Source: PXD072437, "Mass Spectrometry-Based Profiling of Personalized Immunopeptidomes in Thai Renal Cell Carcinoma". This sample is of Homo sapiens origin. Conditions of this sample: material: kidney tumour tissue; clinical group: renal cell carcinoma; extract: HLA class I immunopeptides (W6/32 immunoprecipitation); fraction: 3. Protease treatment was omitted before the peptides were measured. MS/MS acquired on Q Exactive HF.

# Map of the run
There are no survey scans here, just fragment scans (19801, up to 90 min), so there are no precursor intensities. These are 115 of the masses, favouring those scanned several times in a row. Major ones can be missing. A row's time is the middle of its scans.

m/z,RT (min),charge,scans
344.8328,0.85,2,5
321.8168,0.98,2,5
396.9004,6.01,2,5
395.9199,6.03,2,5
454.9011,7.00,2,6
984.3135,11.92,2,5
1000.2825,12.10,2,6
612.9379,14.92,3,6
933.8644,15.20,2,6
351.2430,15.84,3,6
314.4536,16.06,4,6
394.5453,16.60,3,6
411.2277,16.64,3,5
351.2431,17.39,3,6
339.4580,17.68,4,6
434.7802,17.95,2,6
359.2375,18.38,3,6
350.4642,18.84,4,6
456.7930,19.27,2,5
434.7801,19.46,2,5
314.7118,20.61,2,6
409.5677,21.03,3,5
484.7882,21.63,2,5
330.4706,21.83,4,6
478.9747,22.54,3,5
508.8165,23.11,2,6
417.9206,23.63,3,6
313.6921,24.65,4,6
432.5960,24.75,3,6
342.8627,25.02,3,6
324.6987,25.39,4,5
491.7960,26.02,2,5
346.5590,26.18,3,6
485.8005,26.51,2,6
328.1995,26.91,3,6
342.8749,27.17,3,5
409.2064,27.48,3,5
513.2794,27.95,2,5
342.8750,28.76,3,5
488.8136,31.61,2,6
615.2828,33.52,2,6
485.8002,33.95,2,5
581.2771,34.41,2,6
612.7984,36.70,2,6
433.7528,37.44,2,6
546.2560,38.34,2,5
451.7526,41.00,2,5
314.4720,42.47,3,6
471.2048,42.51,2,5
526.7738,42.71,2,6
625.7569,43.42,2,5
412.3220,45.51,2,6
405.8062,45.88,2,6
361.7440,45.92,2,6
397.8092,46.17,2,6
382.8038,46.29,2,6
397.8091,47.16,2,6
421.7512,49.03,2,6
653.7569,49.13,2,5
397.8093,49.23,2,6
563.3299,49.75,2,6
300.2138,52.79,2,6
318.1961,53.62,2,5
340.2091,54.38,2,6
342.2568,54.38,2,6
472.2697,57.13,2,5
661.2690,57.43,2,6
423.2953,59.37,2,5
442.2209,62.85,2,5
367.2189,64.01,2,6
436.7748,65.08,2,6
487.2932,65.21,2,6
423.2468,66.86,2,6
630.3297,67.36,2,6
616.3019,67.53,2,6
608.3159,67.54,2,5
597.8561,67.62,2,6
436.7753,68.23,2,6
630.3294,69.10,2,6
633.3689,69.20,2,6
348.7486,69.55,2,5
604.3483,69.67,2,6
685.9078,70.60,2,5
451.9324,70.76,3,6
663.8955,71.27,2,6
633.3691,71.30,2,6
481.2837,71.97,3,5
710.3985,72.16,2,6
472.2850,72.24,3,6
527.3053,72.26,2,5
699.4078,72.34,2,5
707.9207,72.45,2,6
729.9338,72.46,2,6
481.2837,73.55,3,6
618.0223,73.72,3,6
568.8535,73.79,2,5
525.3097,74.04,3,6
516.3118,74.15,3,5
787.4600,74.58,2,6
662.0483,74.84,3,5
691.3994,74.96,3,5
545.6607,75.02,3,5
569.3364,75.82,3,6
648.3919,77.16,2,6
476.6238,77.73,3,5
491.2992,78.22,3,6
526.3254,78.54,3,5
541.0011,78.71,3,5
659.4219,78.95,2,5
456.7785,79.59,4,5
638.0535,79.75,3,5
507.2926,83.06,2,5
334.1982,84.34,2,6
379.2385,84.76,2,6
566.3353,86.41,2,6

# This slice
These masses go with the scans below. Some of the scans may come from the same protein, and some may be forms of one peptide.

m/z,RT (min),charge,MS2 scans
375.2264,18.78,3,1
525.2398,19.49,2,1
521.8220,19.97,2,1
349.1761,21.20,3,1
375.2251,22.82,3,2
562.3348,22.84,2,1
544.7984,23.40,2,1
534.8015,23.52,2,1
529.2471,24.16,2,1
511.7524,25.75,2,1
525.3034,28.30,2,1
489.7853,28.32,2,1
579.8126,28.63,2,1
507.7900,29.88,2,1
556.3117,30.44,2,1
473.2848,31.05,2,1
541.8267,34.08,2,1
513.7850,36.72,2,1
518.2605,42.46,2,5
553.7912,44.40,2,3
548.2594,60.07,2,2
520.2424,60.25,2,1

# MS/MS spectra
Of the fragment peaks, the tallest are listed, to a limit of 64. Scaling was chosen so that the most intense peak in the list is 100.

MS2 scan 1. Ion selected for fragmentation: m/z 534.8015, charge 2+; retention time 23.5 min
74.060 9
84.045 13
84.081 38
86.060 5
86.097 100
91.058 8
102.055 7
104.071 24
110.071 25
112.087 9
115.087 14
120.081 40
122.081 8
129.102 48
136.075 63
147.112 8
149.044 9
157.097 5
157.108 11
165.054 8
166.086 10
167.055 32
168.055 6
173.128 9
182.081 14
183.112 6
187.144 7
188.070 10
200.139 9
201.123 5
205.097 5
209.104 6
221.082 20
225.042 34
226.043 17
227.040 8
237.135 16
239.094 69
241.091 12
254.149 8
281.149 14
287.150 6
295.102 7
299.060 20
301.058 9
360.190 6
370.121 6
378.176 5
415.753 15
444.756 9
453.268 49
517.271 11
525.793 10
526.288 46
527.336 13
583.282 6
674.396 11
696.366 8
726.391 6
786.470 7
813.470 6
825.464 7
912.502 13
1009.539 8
Peaks accounted for:
86.10 immonium L/I
136.08 immonium Y
526.29 parent-NH3++
120.08 immonium F
415.75 b7++
182.08 y1+
912.50 y8+
527.34 b5+
674.40 b6+
525.79 parent-H2O++
112.09 immonium R-NH3
825.46 y7+
726.39 y6+
813.47 b7-NH3+
378.18 y3-NH3+
Leading candidate: RSVALFRGY
Estimated confidence: 0.99
From: Alpha-1,2-mannosyltransferase ALG9 (ALG9, Q9H6U8)

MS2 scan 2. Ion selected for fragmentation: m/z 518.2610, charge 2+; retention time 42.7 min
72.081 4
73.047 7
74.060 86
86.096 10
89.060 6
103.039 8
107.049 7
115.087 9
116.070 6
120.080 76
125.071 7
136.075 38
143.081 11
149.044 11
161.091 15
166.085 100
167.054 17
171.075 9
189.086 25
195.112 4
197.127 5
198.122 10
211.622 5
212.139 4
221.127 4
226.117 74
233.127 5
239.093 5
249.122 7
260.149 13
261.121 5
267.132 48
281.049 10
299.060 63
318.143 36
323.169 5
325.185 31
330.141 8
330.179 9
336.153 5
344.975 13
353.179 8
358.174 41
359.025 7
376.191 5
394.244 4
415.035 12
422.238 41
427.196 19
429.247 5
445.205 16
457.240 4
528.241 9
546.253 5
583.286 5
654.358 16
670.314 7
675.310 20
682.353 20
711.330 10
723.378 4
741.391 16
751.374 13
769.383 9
Peaks accounted for:
166.09 y1+
74.06 immonium T
120.08 immonium F
226.12 b2+
267.13 y2+
422.24 b4+
358.17 int PPY
136.08 immonium Y
325.19 b3+
189.09 int ST
682.35 b6+
741.39 a7+
654.36 a6+
445.21 int PPYS
161.09 int ST-CO
751.37 b7-H2O+
711.33 y6+
198.12 a2+
769.38 b7+
171.08 int ST-H2O
249.12 y2-H2O+
261.12 int PY
233.13 int PY-CO
546.25 int PPYST
197.13 int VP
336.15 y3-H2O+
195.11 int PP
457.24 int VPPY
72.08 immonium V
394.24 a4+
Leading candidate: PQVPPYSTF
Estimated confidence: 0.99
From: Heat shock protein beta-8 (HSPB8, Q9UJY1)

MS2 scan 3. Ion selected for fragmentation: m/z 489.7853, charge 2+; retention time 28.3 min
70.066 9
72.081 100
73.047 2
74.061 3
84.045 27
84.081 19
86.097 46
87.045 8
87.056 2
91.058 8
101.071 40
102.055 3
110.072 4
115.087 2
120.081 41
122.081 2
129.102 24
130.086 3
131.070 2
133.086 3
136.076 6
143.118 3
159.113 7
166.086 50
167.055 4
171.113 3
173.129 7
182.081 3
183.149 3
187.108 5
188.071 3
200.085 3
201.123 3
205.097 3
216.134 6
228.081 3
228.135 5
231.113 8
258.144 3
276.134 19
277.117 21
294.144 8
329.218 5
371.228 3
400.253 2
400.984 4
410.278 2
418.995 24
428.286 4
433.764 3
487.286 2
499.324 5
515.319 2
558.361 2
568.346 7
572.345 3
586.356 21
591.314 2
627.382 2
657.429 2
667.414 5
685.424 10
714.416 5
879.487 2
Peaks accounted for:
72.08 immonium V
166.09 y1+
86.10 immonium L/I
120.08 immonium F
101.07 immonium Q
84.05 immonium Q-NH3
586.36 b6+
277.12 y2-NH3+
276.13 y2-H2O+
84.08 immonium K-NH3
685.42 b7+
294.14 y2+
568.35 b6-H2O+
159.11 a2+
173.13 int IS-CO
216.13 int SK
187.11 b2+
228.14 int VQ
329.22 int SKI
667.41 b7-H2O+
428.29 b4+
371.23 int ISAV
258.14 int SAV
143.12 int AV-CO
171.11 int AV
201.12 int IS
410.28 b4-H2O+
879.49 y8+
558.36 a6+
657.43 a7+
515.32 b5+
400.25 int KISA
Leading candidate: VSKISAVQF
Estimated confidence: 0.99
From: cGMP-inhibited 3',5'-cyclic phosphodiesterase 3A (PDE3A, Q14432)

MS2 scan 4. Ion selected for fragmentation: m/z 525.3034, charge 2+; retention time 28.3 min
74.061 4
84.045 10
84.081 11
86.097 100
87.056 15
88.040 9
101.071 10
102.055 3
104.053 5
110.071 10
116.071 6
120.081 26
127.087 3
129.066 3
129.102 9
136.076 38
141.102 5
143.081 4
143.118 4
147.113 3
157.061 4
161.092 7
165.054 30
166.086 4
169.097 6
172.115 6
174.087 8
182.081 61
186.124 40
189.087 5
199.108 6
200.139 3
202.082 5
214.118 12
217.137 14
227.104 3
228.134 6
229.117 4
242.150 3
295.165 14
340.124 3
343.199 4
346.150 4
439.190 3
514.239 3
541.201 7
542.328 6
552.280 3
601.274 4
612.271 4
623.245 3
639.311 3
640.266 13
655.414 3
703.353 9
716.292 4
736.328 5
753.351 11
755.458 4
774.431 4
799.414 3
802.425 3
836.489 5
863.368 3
Peaks accounted for:
86.10 immonium L/I
182.08 y1+
186.12 a2+
136.08 immonium Y
87.06 a1+
295.17 y2+
214.12 b2+
84.08 immonium K-NH3
101.07 immonium Q
84.05 immonium Q-NH3
836.49 y7+
343.20 int TIQ
74.06 immonium T
242.15 int IQ
200.14 int AK
Leading candidate: NVAKTIQLY
Estimated confidence: 0.90
From: Conserved oligomeric Golgi complex subunit 5 (COG5, Q9UP83)

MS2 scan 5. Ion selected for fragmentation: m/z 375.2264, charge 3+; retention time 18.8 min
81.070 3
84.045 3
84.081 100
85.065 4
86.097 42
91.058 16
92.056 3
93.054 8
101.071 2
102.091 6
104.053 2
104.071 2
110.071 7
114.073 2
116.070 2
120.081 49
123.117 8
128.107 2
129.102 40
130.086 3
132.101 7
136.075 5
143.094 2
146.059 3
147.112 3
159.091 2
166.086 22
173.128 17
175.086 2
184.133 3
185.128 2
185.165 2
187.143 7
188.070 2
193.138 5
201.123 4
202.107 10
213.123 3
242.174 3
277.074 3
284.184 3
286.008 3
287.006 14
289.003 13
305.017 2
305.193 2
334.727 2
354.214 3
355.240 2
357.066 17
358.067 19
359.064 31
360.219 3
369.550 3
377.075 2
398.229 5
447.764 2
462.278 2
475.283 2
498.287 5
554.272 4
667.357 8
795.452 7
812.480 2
Peaks accounted for:
84.08 immonium K-NH3
120.08 immonium F
86.10 immonium L/I
166.09 y1+
667.36 y5+
795.45 y6+
498.29 y8++
398.23 y6++
554.27 y4+
369.55 parent-NH3+++
213.12 b2-NH3+
447.76 y7++
355.24 b6-NH3++
104.05 immonium M
Leading candidate: KTVKIRMTF
Estimated confidence: 0.99
From: Protein phosphatase 1 regulatory subunit 3B (PPP1R3B, Q86XI6)

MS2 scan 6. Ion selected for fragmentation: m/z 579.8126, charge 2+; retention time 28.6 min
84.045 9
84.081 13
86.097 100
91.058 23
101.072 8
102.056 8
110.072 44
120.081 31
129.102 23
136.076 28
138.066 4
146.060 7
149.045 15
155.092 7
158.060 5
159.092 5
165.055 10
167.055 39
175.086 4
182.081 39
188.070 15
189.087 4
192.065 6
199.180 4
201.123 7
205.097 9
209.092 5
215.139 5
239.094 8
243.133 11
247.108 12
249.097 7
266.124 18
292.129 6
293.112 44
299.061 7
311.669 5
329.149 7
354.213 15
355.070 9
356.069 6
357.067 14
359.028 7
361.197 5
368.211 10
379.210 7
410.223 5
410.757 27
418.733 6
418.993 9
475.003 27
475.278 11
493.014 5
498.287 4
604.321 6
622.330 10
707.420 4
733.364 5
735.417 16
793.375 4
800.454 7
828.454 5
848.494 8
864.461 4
Peaks accounted for:
86.10 immonium L/I
110.07 immonium H
293.11 y2-H2O+
182.08 y1+
136.08 immonium Y
266.12 b2+
735.42 b6+
84.08 immonium K-NH3
243.13 int IE
368.21 b6++
622.33 b5+
84.05 immonium E-H2O
848.49 b7+
101.07 immonium Q
102.06 immonium E
379.21 b3+
249.10 b2-NH3+
604.32 b5-H2O+
361.20 b3-H2O+
215.14 int IE-CO
311.67 b5++
707.42 a6+
Leading candidate: HQLKDIIEY
Estimated confidence: 0.99
From: Cytoplasmic FMR1-interacting protein 2 (CYFIP2, Q96F07)

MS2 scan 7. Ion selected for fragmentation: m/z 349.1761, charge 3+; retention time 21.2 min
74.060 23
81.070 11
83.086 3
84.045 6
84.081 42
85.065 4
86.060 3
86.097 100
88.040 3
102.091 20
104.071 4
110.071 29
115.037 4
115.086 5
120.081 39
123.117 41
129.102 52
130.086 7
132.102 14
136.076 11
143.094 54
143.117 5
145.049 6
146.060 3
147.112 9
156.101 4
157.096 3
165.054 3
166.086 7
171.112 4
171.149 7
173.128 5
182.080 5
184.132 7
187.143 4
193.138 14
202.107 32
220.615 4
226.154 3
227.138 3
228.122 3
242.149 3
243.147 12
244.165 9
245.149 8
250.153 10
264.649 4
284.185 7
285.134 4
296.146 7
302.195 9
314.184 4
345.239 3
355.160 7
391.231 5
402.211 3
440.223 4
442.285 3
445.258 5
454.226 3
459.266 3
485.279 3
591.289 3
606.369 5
Peaks accounted for:
129.10 y1-H2O+
84.08 immonium K-NH3
120.08 immonium F
110.07 immonium H
74.06 y1++
147.11 y1+
244.17 y2+
130.09 y1-NH3+
355.16 b4-CH4SO+
391.23 y3+
314.18 y5++
264.65 y4++
454.23 b5-CH4SO+
226.15 y2-H2O+
591.29 b6-CH4SO+
88.04 immonium D
227.14 y2-NH3+
Leading candidate: M[Oxidation]GVDVHFPK
Estimated confidence: 0.99
From: Neuroblast differentiation-associated protein AHNAK (AHNAK, Q09666)

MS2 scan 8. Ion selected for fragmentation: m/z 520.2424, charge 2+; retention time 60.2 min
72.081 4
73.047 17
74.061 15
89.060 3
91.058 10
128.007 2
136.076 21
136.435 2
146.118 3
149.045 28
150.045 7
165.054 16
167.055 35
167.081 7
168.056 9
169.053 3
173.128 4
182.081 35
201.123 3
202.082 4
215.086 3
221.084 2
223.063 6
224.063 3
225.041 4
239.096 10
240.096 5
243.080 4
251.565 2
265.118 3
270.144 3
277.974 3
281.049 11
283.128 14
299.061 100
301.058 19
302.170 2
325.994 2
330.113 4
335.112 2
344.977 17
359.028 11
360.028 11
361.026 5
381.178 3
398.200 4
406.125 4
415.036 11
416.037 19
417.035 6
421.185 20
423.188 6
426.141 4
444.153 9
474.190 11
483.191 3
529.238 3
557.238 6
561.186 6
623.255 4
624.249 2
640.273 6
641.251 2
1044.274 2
Peaks accounted for:
182.08 y1+
136.08 immonium Y
74.06 immonium T
283.13 y2+
444.15 b4+
640.27 b6-H2O+
557.24 b5+
243.08 b2+
72.08 immonium V
426.14 b4-H2O+
330.11 b3+
265.12 y2-H2O+
529.24 a5+
215.09 a2+
Leading candidate: [Gln->pyro-Glu]-QMSNITVTY
Estimated confidence: 0.99
From: Small nuclear ribonucleoprotein Sm D3 (SNRPD3, P62318)

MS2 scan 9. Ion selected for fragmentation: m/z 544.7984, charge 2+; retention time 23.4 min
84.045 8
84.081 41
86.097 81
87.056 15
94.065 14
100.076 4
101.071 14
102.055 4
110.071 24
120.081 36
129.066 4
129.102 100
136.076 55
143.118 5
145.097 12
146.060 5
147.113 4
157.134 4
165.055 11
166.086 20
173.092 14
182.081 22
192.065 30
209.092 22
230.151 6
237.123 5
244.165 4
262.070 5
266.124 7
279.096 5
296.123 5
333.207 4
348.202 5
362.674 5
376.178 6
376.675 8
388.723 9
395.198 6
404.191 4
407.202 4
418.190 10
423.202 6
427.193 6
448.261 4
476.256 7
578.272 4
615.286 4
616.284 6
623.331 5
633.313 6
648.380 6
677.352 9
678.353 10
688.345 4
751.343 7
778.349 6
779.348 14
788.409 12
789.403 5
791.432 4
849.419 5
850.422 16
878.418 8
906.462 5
Peaks accounted for:
86.10 immonium L/I
84.08 immonium K-NH3
120.08 immonium F
110.07 immonium H
166.09 y1+
173.09 b2+
101.07 immonium Q
788.41 y6+
145.10 a2+
388.72 b7++
84.05 immonium Q-NH3
476.26 int PLHQ
423.20 y3-H2O+
648.38 b6+
623.33 int PLHQF
789.40 y6+ isotope
348.20 int PLH
578.27 y4+
Leading candidate: ATKPLHQFF
Estimated confidence: 0.99
From: Diamine oxidase [copper-containing] (AOC1, P19801)

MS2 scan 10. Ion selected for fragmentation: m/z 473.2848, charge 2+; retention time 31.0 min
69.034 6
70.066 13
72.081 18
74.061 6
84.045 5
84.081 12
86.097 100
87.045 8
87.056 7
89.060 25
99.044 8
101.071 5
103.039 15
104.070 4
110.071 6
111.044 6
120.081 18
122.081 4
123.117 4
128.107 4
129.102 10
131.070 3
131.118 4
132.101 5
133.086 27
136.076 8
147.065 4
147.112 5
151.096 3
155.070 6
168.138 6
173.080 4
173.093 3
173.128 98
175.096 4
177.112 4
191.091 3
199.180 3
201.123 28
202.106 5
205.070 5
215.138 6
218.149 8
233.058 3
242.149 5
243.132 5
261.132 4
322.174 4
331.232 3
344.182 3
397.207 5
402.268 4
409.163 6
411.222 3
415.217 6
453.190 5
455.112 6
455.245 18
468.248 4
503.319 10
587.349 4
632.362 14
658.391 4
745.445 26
Peaks accounted for:
86.10 immonium L/I
173.13 a2+
201.12 b2+
745.45 y7+
632.36 y6+
84.08 immonium K-NH3
129.10 y1-H2O+
503.32 y5+
218.15 y2+
415.22 int LETA
74.06 immonium T
215.14 int LE-CO
147.11 y1+
243.13 int LE
84.05 immonium E-H2O
402.27 y4+
173.09 int TA
344.18 int LET
331.23 y3+
Leading candidate: SILETALAK
Estimated confidence: 0.99
From: Golgin subfamily A member 3 (GOLGA3, Q08378)

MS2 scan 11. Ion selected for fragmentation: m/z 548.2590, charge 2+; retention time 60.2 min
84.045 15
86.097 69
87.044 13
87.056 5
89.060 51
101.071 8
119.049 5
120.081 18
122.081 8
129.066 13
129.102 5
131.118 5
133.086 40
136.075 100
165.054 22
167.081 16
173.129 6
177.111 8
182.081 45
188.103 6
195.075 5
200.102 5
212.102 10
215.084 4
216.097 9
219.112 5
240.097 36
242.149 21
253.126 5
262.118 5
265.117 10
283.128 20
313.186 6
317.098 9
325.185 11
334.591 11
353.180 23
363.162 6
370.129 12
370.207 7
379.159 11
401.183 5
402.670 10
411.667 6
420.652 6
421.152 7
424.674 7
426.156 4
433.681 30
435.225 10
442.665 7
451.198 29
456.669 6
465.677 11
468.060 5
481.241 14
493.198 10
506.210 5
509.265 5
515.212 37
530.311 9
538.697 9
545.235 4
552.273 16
Peaks accounted for:
136.08 immonium Y
86.10 immonium L/I
182.08 y1+
240.10 b2+
353.18 b3+
242.15 int QL
283.13 y2+
120.08 immonium F
552.27 b5+
84.05 a1+
481.24 b4+
379.16 y3-H2O+
325.19 a3+
265.12 y2-H2O+
212.10 a2+
216.10 int NT
101.07 immonium Q
370.21 int QLQ
188.10 int NT-CO
363.16 int FNT
313.19 int LQA
200.10 int QA
219.11 int AF
262.12 int FN
87.06 immonium N
Leading candidate: [Gln->pyro-Glu]-QQLQAFNTY
Estimated confidence: 0.99
From: Spectrin beta chain, non-erythrocytic 1 (SPTBN1, Q01082)

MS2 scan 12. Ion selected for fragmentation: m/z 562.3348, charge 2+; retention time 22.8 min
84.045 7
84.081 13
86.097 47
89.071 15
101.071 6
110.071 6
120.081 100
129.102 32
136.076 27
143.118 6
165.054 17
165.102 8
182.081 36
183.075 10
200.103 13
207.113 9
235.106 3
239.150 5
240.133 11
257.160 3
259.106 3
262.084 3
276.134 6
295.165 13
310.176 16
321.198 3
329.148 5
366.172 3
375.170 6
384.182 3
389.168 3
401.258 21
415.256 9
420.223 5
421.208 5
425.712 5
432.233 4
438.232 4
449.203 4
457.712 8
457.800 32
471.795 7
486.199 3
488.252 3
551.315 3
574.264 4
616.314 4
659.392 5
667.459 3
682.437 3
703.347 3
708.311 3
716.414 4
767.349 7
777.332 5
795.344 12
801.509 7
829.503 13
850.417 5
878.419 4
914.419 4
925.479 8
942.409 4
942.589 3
Peaks accounted for:
120.08 immonium F
86.10 immonium L/I
182.08 y1+
136.08 immonium Y
295.17 y2+
84.08 immonium K-NH3
829.50 b7+
415.26 b7++
801.51 a7+
471.80 b8++
84.05 immonium Q-NH3
276.13 b2+
101.07 immonium Q
659.39 b5+
716.41 b6+
432.23 b3+
259.11 b2-NH3+
321.20 b5-H2O++
942.59 b8+
Leading candidate: FQRKVGILY
Estimated confidence: 0.99
From: Signal-induced proliferation-associated protein 1 (SIPA1, Q96FS4)

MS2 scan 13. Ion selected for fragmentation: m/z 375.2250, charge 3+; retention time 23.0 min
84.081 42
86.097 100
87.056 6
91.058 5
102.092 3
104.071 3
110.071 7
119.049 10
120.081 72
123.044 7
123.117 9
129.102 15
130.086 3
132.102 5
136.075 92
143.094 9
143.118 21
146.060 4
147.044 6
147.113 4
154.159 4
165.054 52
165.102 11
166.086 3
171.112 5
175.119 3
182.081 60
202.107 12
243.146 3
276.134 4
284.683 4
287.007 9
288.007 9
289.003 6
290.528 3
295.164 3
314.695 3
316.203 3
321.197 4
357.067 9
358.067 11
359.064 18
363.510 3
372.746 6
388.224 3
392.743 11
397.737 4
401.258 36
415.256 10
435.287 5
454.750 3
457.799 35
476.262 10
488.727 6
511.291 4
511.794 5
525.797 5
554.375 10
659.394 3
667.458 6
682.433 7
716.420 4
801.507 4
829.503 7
Same neutral mass as scan 12, at another charge and at about the same time. Shared peaks include scan 12's b2+, b5+, b6+, b7+, b7++, y1+ and y2+.
Peaks accounted for:
86.10 immonium L/I
136.08 immonium Y
120.08 immonium F
182.08 y1+
84.08 immonium K-NH3
143.12 int GI-CO
415.26 b7++
829.50 b7+
171.11 int GI
716.42 b6+
276.13 b2+
321.20 b5-H2O++
801.51 a7+
295.16 y2+
659.39 b5+
Leading candidate: FQRKVGILY
Estimated confidence: 0.99
From: Signal-induced proliferation-associated protein 1 (SIPA1, Q96FS4)

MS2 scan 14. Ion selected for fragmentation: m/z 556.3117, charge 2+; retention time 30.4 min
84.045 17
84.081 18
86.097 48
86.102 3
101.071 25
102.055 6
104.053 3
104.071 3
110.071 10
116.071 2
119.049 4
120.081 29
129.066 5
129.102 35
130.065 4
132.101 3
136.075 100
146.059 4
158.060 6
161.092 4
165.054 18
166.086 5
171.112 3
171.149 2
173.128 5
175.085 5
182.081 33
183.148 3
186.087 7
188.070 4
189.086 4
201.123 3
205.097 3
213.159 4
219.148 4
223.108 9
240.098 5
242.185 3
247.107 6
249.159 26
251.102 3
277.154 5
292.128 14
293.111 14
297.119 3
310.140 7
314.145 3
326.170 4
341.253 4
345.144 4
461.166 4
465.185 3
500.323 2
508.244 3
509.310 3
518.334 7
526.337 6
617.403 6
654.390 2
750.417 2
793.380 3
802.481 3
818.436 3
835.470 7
Peaks accounted for:
136.08 immonium Y
86.10 immonium L/I
182.08 y1+
249.16 a2+
101.07 immonium Q
84.08 immonium K-NH3
84.05 immonium Q-NH3
293.11 y2-NH3+
292.13 y2-H2O+
518.33 b4+
310.14 y2+
186.09 int GQ
835.47 y7+
617.40 b5+
277.15 b2+
341.25 int KLV
213.16 int LV
818.44 y7-NH3+
314.15 int GQQ
242.19 int LK
802.48 b7+
500.32 b4-H2O+
Leading candidate: YLKLVGQQY
Estimated confidence: 0.99
From: Ras GTPase-activating protein nGAP (RASAL2, Q9UJF2)

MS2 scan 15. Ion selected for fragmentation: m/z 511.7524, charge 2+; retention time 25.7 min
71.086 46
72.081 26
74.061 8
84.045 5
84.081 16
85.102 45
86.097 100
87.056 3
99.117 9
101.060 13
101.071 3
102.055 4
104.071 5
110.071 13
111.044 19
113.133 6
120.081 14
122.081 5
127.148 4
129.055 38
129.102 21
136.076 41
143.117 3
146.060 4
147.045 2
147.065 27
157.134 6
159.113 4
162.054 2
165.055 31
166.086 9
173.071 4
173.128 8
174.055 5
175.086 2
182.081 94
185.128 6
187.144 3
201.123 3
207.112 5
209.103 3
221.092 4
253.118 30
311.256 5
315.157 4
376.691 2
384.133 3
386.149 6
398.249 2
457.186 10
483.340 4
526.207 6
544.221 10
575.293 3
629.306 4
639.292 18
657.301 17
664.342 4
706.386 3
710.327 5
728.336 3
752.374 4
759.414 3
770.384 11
Peaks accounted for:
86.10 immonium L/I
182.08 y1+
136.08 immonium Y
253.12 y2+
639.29 b6-H2O+
657.30 b6+
110.07 immonium H
770.38 b7+
457.19 b4+
544.22 b5+
74.06 a1+
173.13 int SI-CO
386.15 b3+
157.13 int LA-CO
526.21 b5-H2O+
185.13 int LA
752.37 b7-H2O+
629.31 a6+
201.12 int SI
706.39 b7-CH4SO+
209.10 int HA
376.69 b7-H2O++
Leading candidate: TM[Oxidation]HASILAY
Estimated confidence: 0.98
From: Exportin-1 (XPO1, O14980)

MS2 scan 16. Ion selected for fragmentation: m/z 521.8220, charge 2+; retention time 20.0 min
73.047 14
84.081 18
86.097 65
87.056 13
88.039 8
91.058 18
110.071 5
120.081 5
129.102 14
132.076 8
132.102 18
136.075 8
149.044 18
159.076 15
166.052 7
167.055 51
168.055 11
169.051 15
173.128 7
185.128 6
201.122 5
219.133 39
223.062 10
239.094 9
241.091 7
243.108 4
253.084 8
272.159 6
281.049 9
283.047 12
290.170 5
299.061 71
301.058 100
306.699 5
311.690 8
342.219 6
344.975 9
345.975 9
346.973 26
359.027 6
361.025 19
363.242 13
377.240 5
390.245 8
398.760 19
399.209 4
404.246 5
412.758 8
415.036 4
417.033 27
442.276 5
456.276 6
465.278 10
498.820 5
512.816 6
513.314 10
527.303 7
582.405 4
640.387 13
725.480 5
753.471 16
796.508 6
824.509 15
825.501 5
Peaks accounted for:
86.10 immonium L/I
219.13 y2+
132.10 y1+
84.08 immonium K-NH3
753.47 b6+
824.51 b7+
87.06 a1+
640.39 b5+
412.76 b7++
311.69 b5-H2O++
527.30 b4+
272.16 y3-H2O+
512.82 parent-H2O++
796.51 a7+
456.28 b8++
290.17 y3+
201.12 y2-H2O+
377.24 b6++
825.50 b7+ isotope
725.48 a6+
404.25 b7-NH3++
399.21 b3+
243.11 b2+
Leading candidate: NQRKLLASL
Estimated confidence: 0.99
From: Transcription intermediary factor 1-beta (TRIM28, Q13263)

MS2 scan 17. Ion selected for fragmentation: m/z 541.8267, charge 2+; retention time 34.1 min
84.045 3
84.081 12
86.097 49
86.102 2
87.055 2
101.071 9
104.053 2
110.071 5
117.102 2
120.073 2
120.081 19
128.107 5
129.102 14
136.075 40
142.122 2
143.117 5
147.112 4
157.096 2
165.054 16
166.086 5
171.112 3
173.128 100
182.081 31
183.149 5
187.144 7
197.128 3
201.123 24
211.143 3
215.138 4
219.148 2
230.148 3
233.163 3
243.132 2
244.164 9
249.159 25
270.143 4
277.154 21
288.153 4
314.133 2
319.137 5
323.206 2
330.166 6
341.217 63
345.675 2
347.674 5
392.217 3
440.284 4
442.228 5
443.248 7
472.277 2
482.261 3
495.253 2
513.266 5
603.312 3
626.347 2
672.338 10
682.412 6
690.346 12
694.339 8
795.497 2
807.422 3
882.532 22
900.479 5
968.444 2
Peaks accounted for:
173.13 a2+
341.22 y3+
86.10 immonium L/I
201.12 b2+
882.53 y8+
129.10 y1-H2O+
84.08 immonium K-NH3
244.16 y2+
443.25 int SLEI
682.41 y6+
330.17 int SLE
215.14 int LE-CO
147.11 y1+
288.15 b3+
440.28 y4+
270.14 b3-H2O+
197.13 int VP
84.05 immonium E-H2O
323.21 y3-H2O+
795.50 y7+
243.13 int LE
Leading candidate: TVSLEIVPPK
Estimated confidence: 0.99
From: Hepatitis A virus cellular receptor 1 (HAVCR1, Q96D42)

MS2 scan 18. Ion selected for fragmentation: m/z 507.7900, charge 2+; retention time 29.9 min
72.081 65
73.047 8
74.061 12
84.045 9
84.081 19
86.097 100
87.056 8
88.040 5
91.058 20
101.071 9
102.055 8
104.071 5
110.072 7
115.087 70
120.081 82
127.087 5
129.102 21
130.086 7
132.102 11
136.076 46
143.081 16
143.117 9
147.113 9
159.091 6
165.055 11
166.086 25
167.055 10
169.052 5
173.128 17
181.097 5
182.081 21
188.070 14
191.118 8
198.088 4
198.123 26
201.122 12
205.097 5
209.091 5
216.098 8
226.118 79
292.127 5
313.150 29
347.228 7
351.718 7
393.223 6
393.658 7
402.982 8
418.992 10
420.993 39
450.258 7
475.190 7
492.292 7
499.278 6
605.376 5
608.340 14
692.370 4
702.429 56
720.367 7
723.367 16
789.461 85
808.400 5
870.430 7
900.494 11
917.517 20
Peaks accounted for:
86.10 immonium L/I
789.46 y7+
120.08 immonium F
226.12 b2+
72.08 immonium V
702.43 y6+
313.15 b3+
198.12 a2+
166.09 y1+
917.52 y8+
900.49 y8-NH3+
101.07 immonium Q
84.05 immonium Q-NH3
216.10 int QS
351.72 y6++
492.29 y4+
450.26 y8-H2O++
499.28 parent-NH3++
393.22 y3+
209.09 b2-NH3+
605.38 y5+
198.09 int QS-H2O
Leading candidate: PQSPIVRAF
Estimated confidence: 0.99
From: Glycosylated lysosomal membrane protein (GLMP, Q8WWB7)

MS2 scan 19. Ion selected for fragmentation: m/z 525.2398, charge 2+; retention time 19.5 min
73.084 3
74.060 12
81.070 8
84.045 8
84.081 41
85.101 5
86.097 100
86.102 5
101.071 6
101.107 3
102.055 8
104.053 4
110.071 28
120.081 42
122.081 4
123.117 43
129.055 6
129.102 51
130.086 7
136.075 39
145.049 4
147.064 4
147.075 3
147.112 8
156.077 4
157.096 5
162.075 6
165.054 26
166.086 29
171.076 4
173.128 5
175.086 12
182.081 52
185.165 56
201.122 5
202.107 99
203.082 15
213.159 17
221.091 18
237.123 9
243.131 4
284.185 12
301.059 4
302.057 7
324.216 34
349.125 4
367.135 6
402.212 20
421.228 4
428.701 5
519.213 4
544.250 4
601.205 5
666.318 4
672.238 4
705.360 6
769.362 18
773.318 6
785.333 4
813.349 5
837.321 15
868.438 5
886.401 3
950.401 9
Peaks accounted for:
86.10 immonium L/I
185.17 a2+
120.08 immonium F
166.09 y1+
110.07 immonium H
213.16 b2+
837.32 y7+
950.40 y8+
237.12 y2+
773.32 y7-CH4SO+
367.14 int NDH
813.35 b7+
104.05 immonium M
544.25 y5-CH4SO+
666.32 b6+
886.40 y8-CH4SO+
Leading candidate: VLNDHSM[Oxidation]AF
Estimated confidence: 0.99
From: Persulfide dioxygenase ETHE1, mitochondrial (ETHE1, O95571)

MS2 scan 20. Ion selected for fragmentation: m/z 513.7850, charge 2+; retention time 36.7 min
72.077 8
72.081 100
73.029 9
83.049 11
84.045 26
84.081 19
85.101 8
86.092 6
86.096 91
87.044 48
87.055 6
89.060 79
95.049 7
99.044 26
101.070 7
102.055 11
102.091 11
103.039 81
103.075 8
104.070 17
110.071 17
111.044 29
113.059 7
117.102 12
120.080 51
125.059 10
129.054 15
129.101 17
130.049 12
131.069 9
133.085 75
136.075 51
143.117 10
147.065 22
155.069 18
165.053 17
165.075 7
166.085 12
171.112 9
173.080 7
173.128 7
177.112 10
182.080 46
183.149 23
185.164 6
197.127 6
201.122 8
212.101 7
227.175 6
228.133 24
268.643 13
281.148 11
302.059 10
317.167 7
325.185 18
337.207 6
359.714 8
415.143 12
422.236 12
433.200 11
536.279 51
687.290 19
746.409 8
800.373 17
Peaks accounted for:
72.08 immonium V
86.10 immonium L/I
536.28 b5+
136.08 immonium Y
182.08 y1+
84.05 immonium Q-NH3
325.19 b3+
422.24 b4+
281.15 y2+
746.41 b7+
101.07 immonium Q
197.13 b2+
87.06 immonium N
Leading candidate: PVQPNPIVY
Estimated confidence: 0.99
From: NADH dehydrogenase [ubiquinone] 1 beta subcomplex subunit 10 (NDUFB10, O96000)

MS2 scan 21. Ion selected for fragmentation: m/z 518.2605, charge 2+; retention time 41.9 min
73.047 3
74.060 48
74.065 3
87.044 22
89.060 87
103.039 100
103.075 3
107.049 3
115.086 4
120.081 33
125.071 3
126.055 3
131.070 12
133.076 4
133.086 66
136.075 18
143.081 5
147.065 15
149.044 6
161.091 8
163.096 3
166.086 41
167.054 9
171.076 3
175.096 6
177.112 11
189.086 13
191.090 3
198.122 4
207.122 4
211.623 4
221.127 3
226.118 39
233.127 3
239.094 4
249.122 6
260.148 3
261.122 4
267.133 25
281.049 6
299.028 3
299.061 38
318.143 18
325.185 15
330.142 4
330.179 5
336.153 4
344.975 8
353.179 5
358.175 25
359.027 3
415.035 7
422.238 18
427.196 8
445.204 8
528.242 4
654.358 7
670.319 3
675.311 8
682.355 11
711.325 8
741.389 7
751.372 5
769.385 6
The same precursor as scan 2. Shared peaks include scan 2's b2+, b3+, b4+, b6+, b7+, y1+, y2+ and y6+.
Peaks accounted for:
74.06 immonium T
166.09 y1+
226.12 b2+
120.08 immonium F
267.13 y2+
358.18 int PPY
422.24 b4+
136.08 immonium Y
325.19 b3+
682.36 b6+
711.33 y6+
445.20 int PPYS
654.36 a6+
741.39 a7+
249.12 y2-H2O+
769.39 b7+
751.37 b7-H2O+
336.15 y3-H2O+
198.12 a2+
Leading candidate: PQVPPYSTF
Estimated confidence: 0.99
From: Heat shock protein beta-8 (HSPB8, Q9UJY1)

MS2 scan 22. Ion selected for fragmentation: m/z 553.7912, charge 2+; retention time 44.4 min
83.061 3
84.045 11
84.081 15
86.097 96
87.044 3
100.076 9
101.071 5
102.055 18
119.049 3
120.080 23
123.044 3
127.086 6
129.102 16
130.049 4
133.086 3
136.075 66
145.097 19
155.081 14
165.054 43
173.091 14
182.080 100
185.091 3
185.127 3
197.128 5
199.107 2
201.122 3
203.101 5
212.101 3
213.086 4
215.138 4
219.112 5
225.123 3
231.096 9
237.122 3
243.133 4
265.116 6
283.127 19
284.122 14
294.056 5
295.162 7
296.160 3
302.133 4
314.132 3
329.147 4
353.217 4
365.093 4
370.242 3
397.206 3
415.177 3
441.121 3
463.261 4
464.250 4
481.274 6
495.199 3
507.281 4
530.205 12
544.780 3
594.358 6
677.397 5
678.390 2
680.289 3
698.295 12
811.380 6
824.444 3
Peaks accounted for:
182.08 y1+
86.10 immonium L/I
136.08 immonium Y
283.13 y2+
102.06 immonium E
84.08 immonium K-NH3
84.05 a1+
231.10 int TE
481.27 b4+
594.36 b5+
265.12 y2-H2O+
677.40 b6-H2O+
203.10 int TE-CO
101.07 immonium Q
197.13 a2+
215.14 int LT
213.09 int TE-H2O
353.22 b3+
464.25 b4-NH3+
370.24 int LKQ
824.44 b7+
544.78 parent-H2O++
225.12 b2+
495.20 y4-H2O+
678.39 b6-H2O+ isotope
Leading candidate: [Gln->pyro-Glu]-QLKQLTETY
Estimated confidence: 0.99
From: Progesterone-induced-blocking factor 1 (PIBF1, Q8WXW3)

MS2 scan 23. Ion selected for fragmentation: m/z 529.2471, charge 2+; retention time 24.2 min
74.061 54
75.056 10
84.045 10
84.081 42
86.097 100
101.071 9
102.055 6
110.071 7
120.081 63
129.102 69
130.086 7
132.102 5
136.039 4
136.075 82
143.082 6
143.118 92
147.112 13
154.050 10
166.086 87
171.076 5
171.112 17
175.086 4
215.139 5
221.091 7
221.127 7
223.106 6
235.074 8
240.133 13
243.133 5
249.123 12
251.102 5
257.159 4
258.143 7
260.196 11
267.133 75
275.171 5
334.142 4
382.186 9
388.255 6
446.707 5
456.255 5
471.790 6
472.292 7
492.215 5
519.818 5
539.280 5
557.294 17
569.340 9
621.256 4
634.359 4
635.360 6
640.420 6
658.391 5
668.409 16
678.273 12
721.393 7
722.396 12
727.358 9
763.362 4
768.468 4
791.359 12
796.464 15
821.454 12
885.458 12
Peaks accounted for:
86.10 immonium L/I
166.09 y1+
267.13 y2+
120.08 immonium F
74.06 immonium T
84.08 immonium K-NH3
678.27 b6+
791.36 b7+
249.12 y2-H2O+
84.05 immonium E-H2O
727.36 b7-CH4SO+
235.07 b2+
102.06 immonium E
171.08 b2-CH4SO+
492.22 b4+
446.71 b8++
621.26 b5+
763.36 a7+
Leading candidate: SM[Oxidation]KEEGITF
Estimated confidence: 0.99
From: Signal transducing adapter molecule 2 (STAM2, O75886)

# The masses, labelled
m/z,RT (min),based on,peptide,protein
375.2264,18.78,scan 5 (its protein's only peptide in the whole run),KTVKIRMTF,PPP1R3B (rests on one peptide)
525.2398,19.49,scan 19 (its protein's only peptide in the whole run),VLNDHSM[Oxidation]AF,ETHE1 (rests on one peptide)
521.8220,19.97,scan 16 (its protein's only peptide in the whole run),NQRKLLASL,TRIM28 (rests on one peptide)
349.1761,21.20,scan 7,M[Oxidation]GVDVHFPK,AHNAK
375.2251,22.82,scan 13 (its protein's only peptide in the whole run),FQRKVGILY,SIPA1 (rests on one peptide)
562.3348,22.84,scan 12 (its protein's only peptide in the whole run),FQRKVGILY,SIPA1 (rests on one peptide)
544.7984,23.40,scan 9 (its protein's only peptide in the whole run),ATKPLHQFF,AOC1 (rests on one peptide)
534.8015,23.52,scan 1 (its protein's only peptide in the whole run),RSVALFRGY,ALG9 (rests on one peptide)
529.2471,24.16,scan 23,SM[Oxidation]KEEGITF,STAM2
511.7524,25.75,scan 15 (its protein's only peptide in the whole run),TM[Oxidation]HASILAY,XPO1 (rests on one peptide)
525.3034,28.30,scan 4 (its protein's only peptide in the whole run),NVAKTIQLY,COG5 (rests on one peptide)
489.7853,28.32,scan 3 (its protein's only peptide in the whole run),VSKISAVQF,PDE3A (rests on one peptide)
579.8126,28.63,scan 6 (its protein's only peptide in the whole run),HQLKDIIEY,CYFIP2 (rests on one peptide)
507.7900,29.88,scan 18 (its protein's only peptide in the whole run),PQSPIVRAF,GLMP (rests on one peptide)
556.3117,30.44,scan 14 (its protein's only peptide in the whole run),YLKLVGQQY,RASAL2 (rests on one peptide)
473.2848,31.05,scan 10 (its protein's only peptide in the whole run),SILETALAK,GOLGA3 (rests on one peptide)
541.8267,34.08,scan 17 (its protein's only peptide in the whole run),TVSLEIVPPK,HAVCR1 (rests on one peptide)
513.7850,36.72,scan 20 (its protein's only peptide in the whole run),PVQPNPIVY,NDUFB10 (rests on one peptide)
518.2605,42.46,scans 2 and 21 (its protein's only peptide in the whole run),PQVPPYSTF,HSPB8 (rests on one peptide)
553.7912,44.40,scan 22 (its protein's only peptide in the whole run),[Gln->pyro-Glu]-QLKQLTETY,PIBF1 (rests on one peptide)
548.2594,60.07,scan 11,[Gln->pyro-Glu]-QQLQAFNTY,SPTBN1
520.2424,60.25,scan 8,[Gln->pyro-Glu]-QMSNITVTY,SNRPD3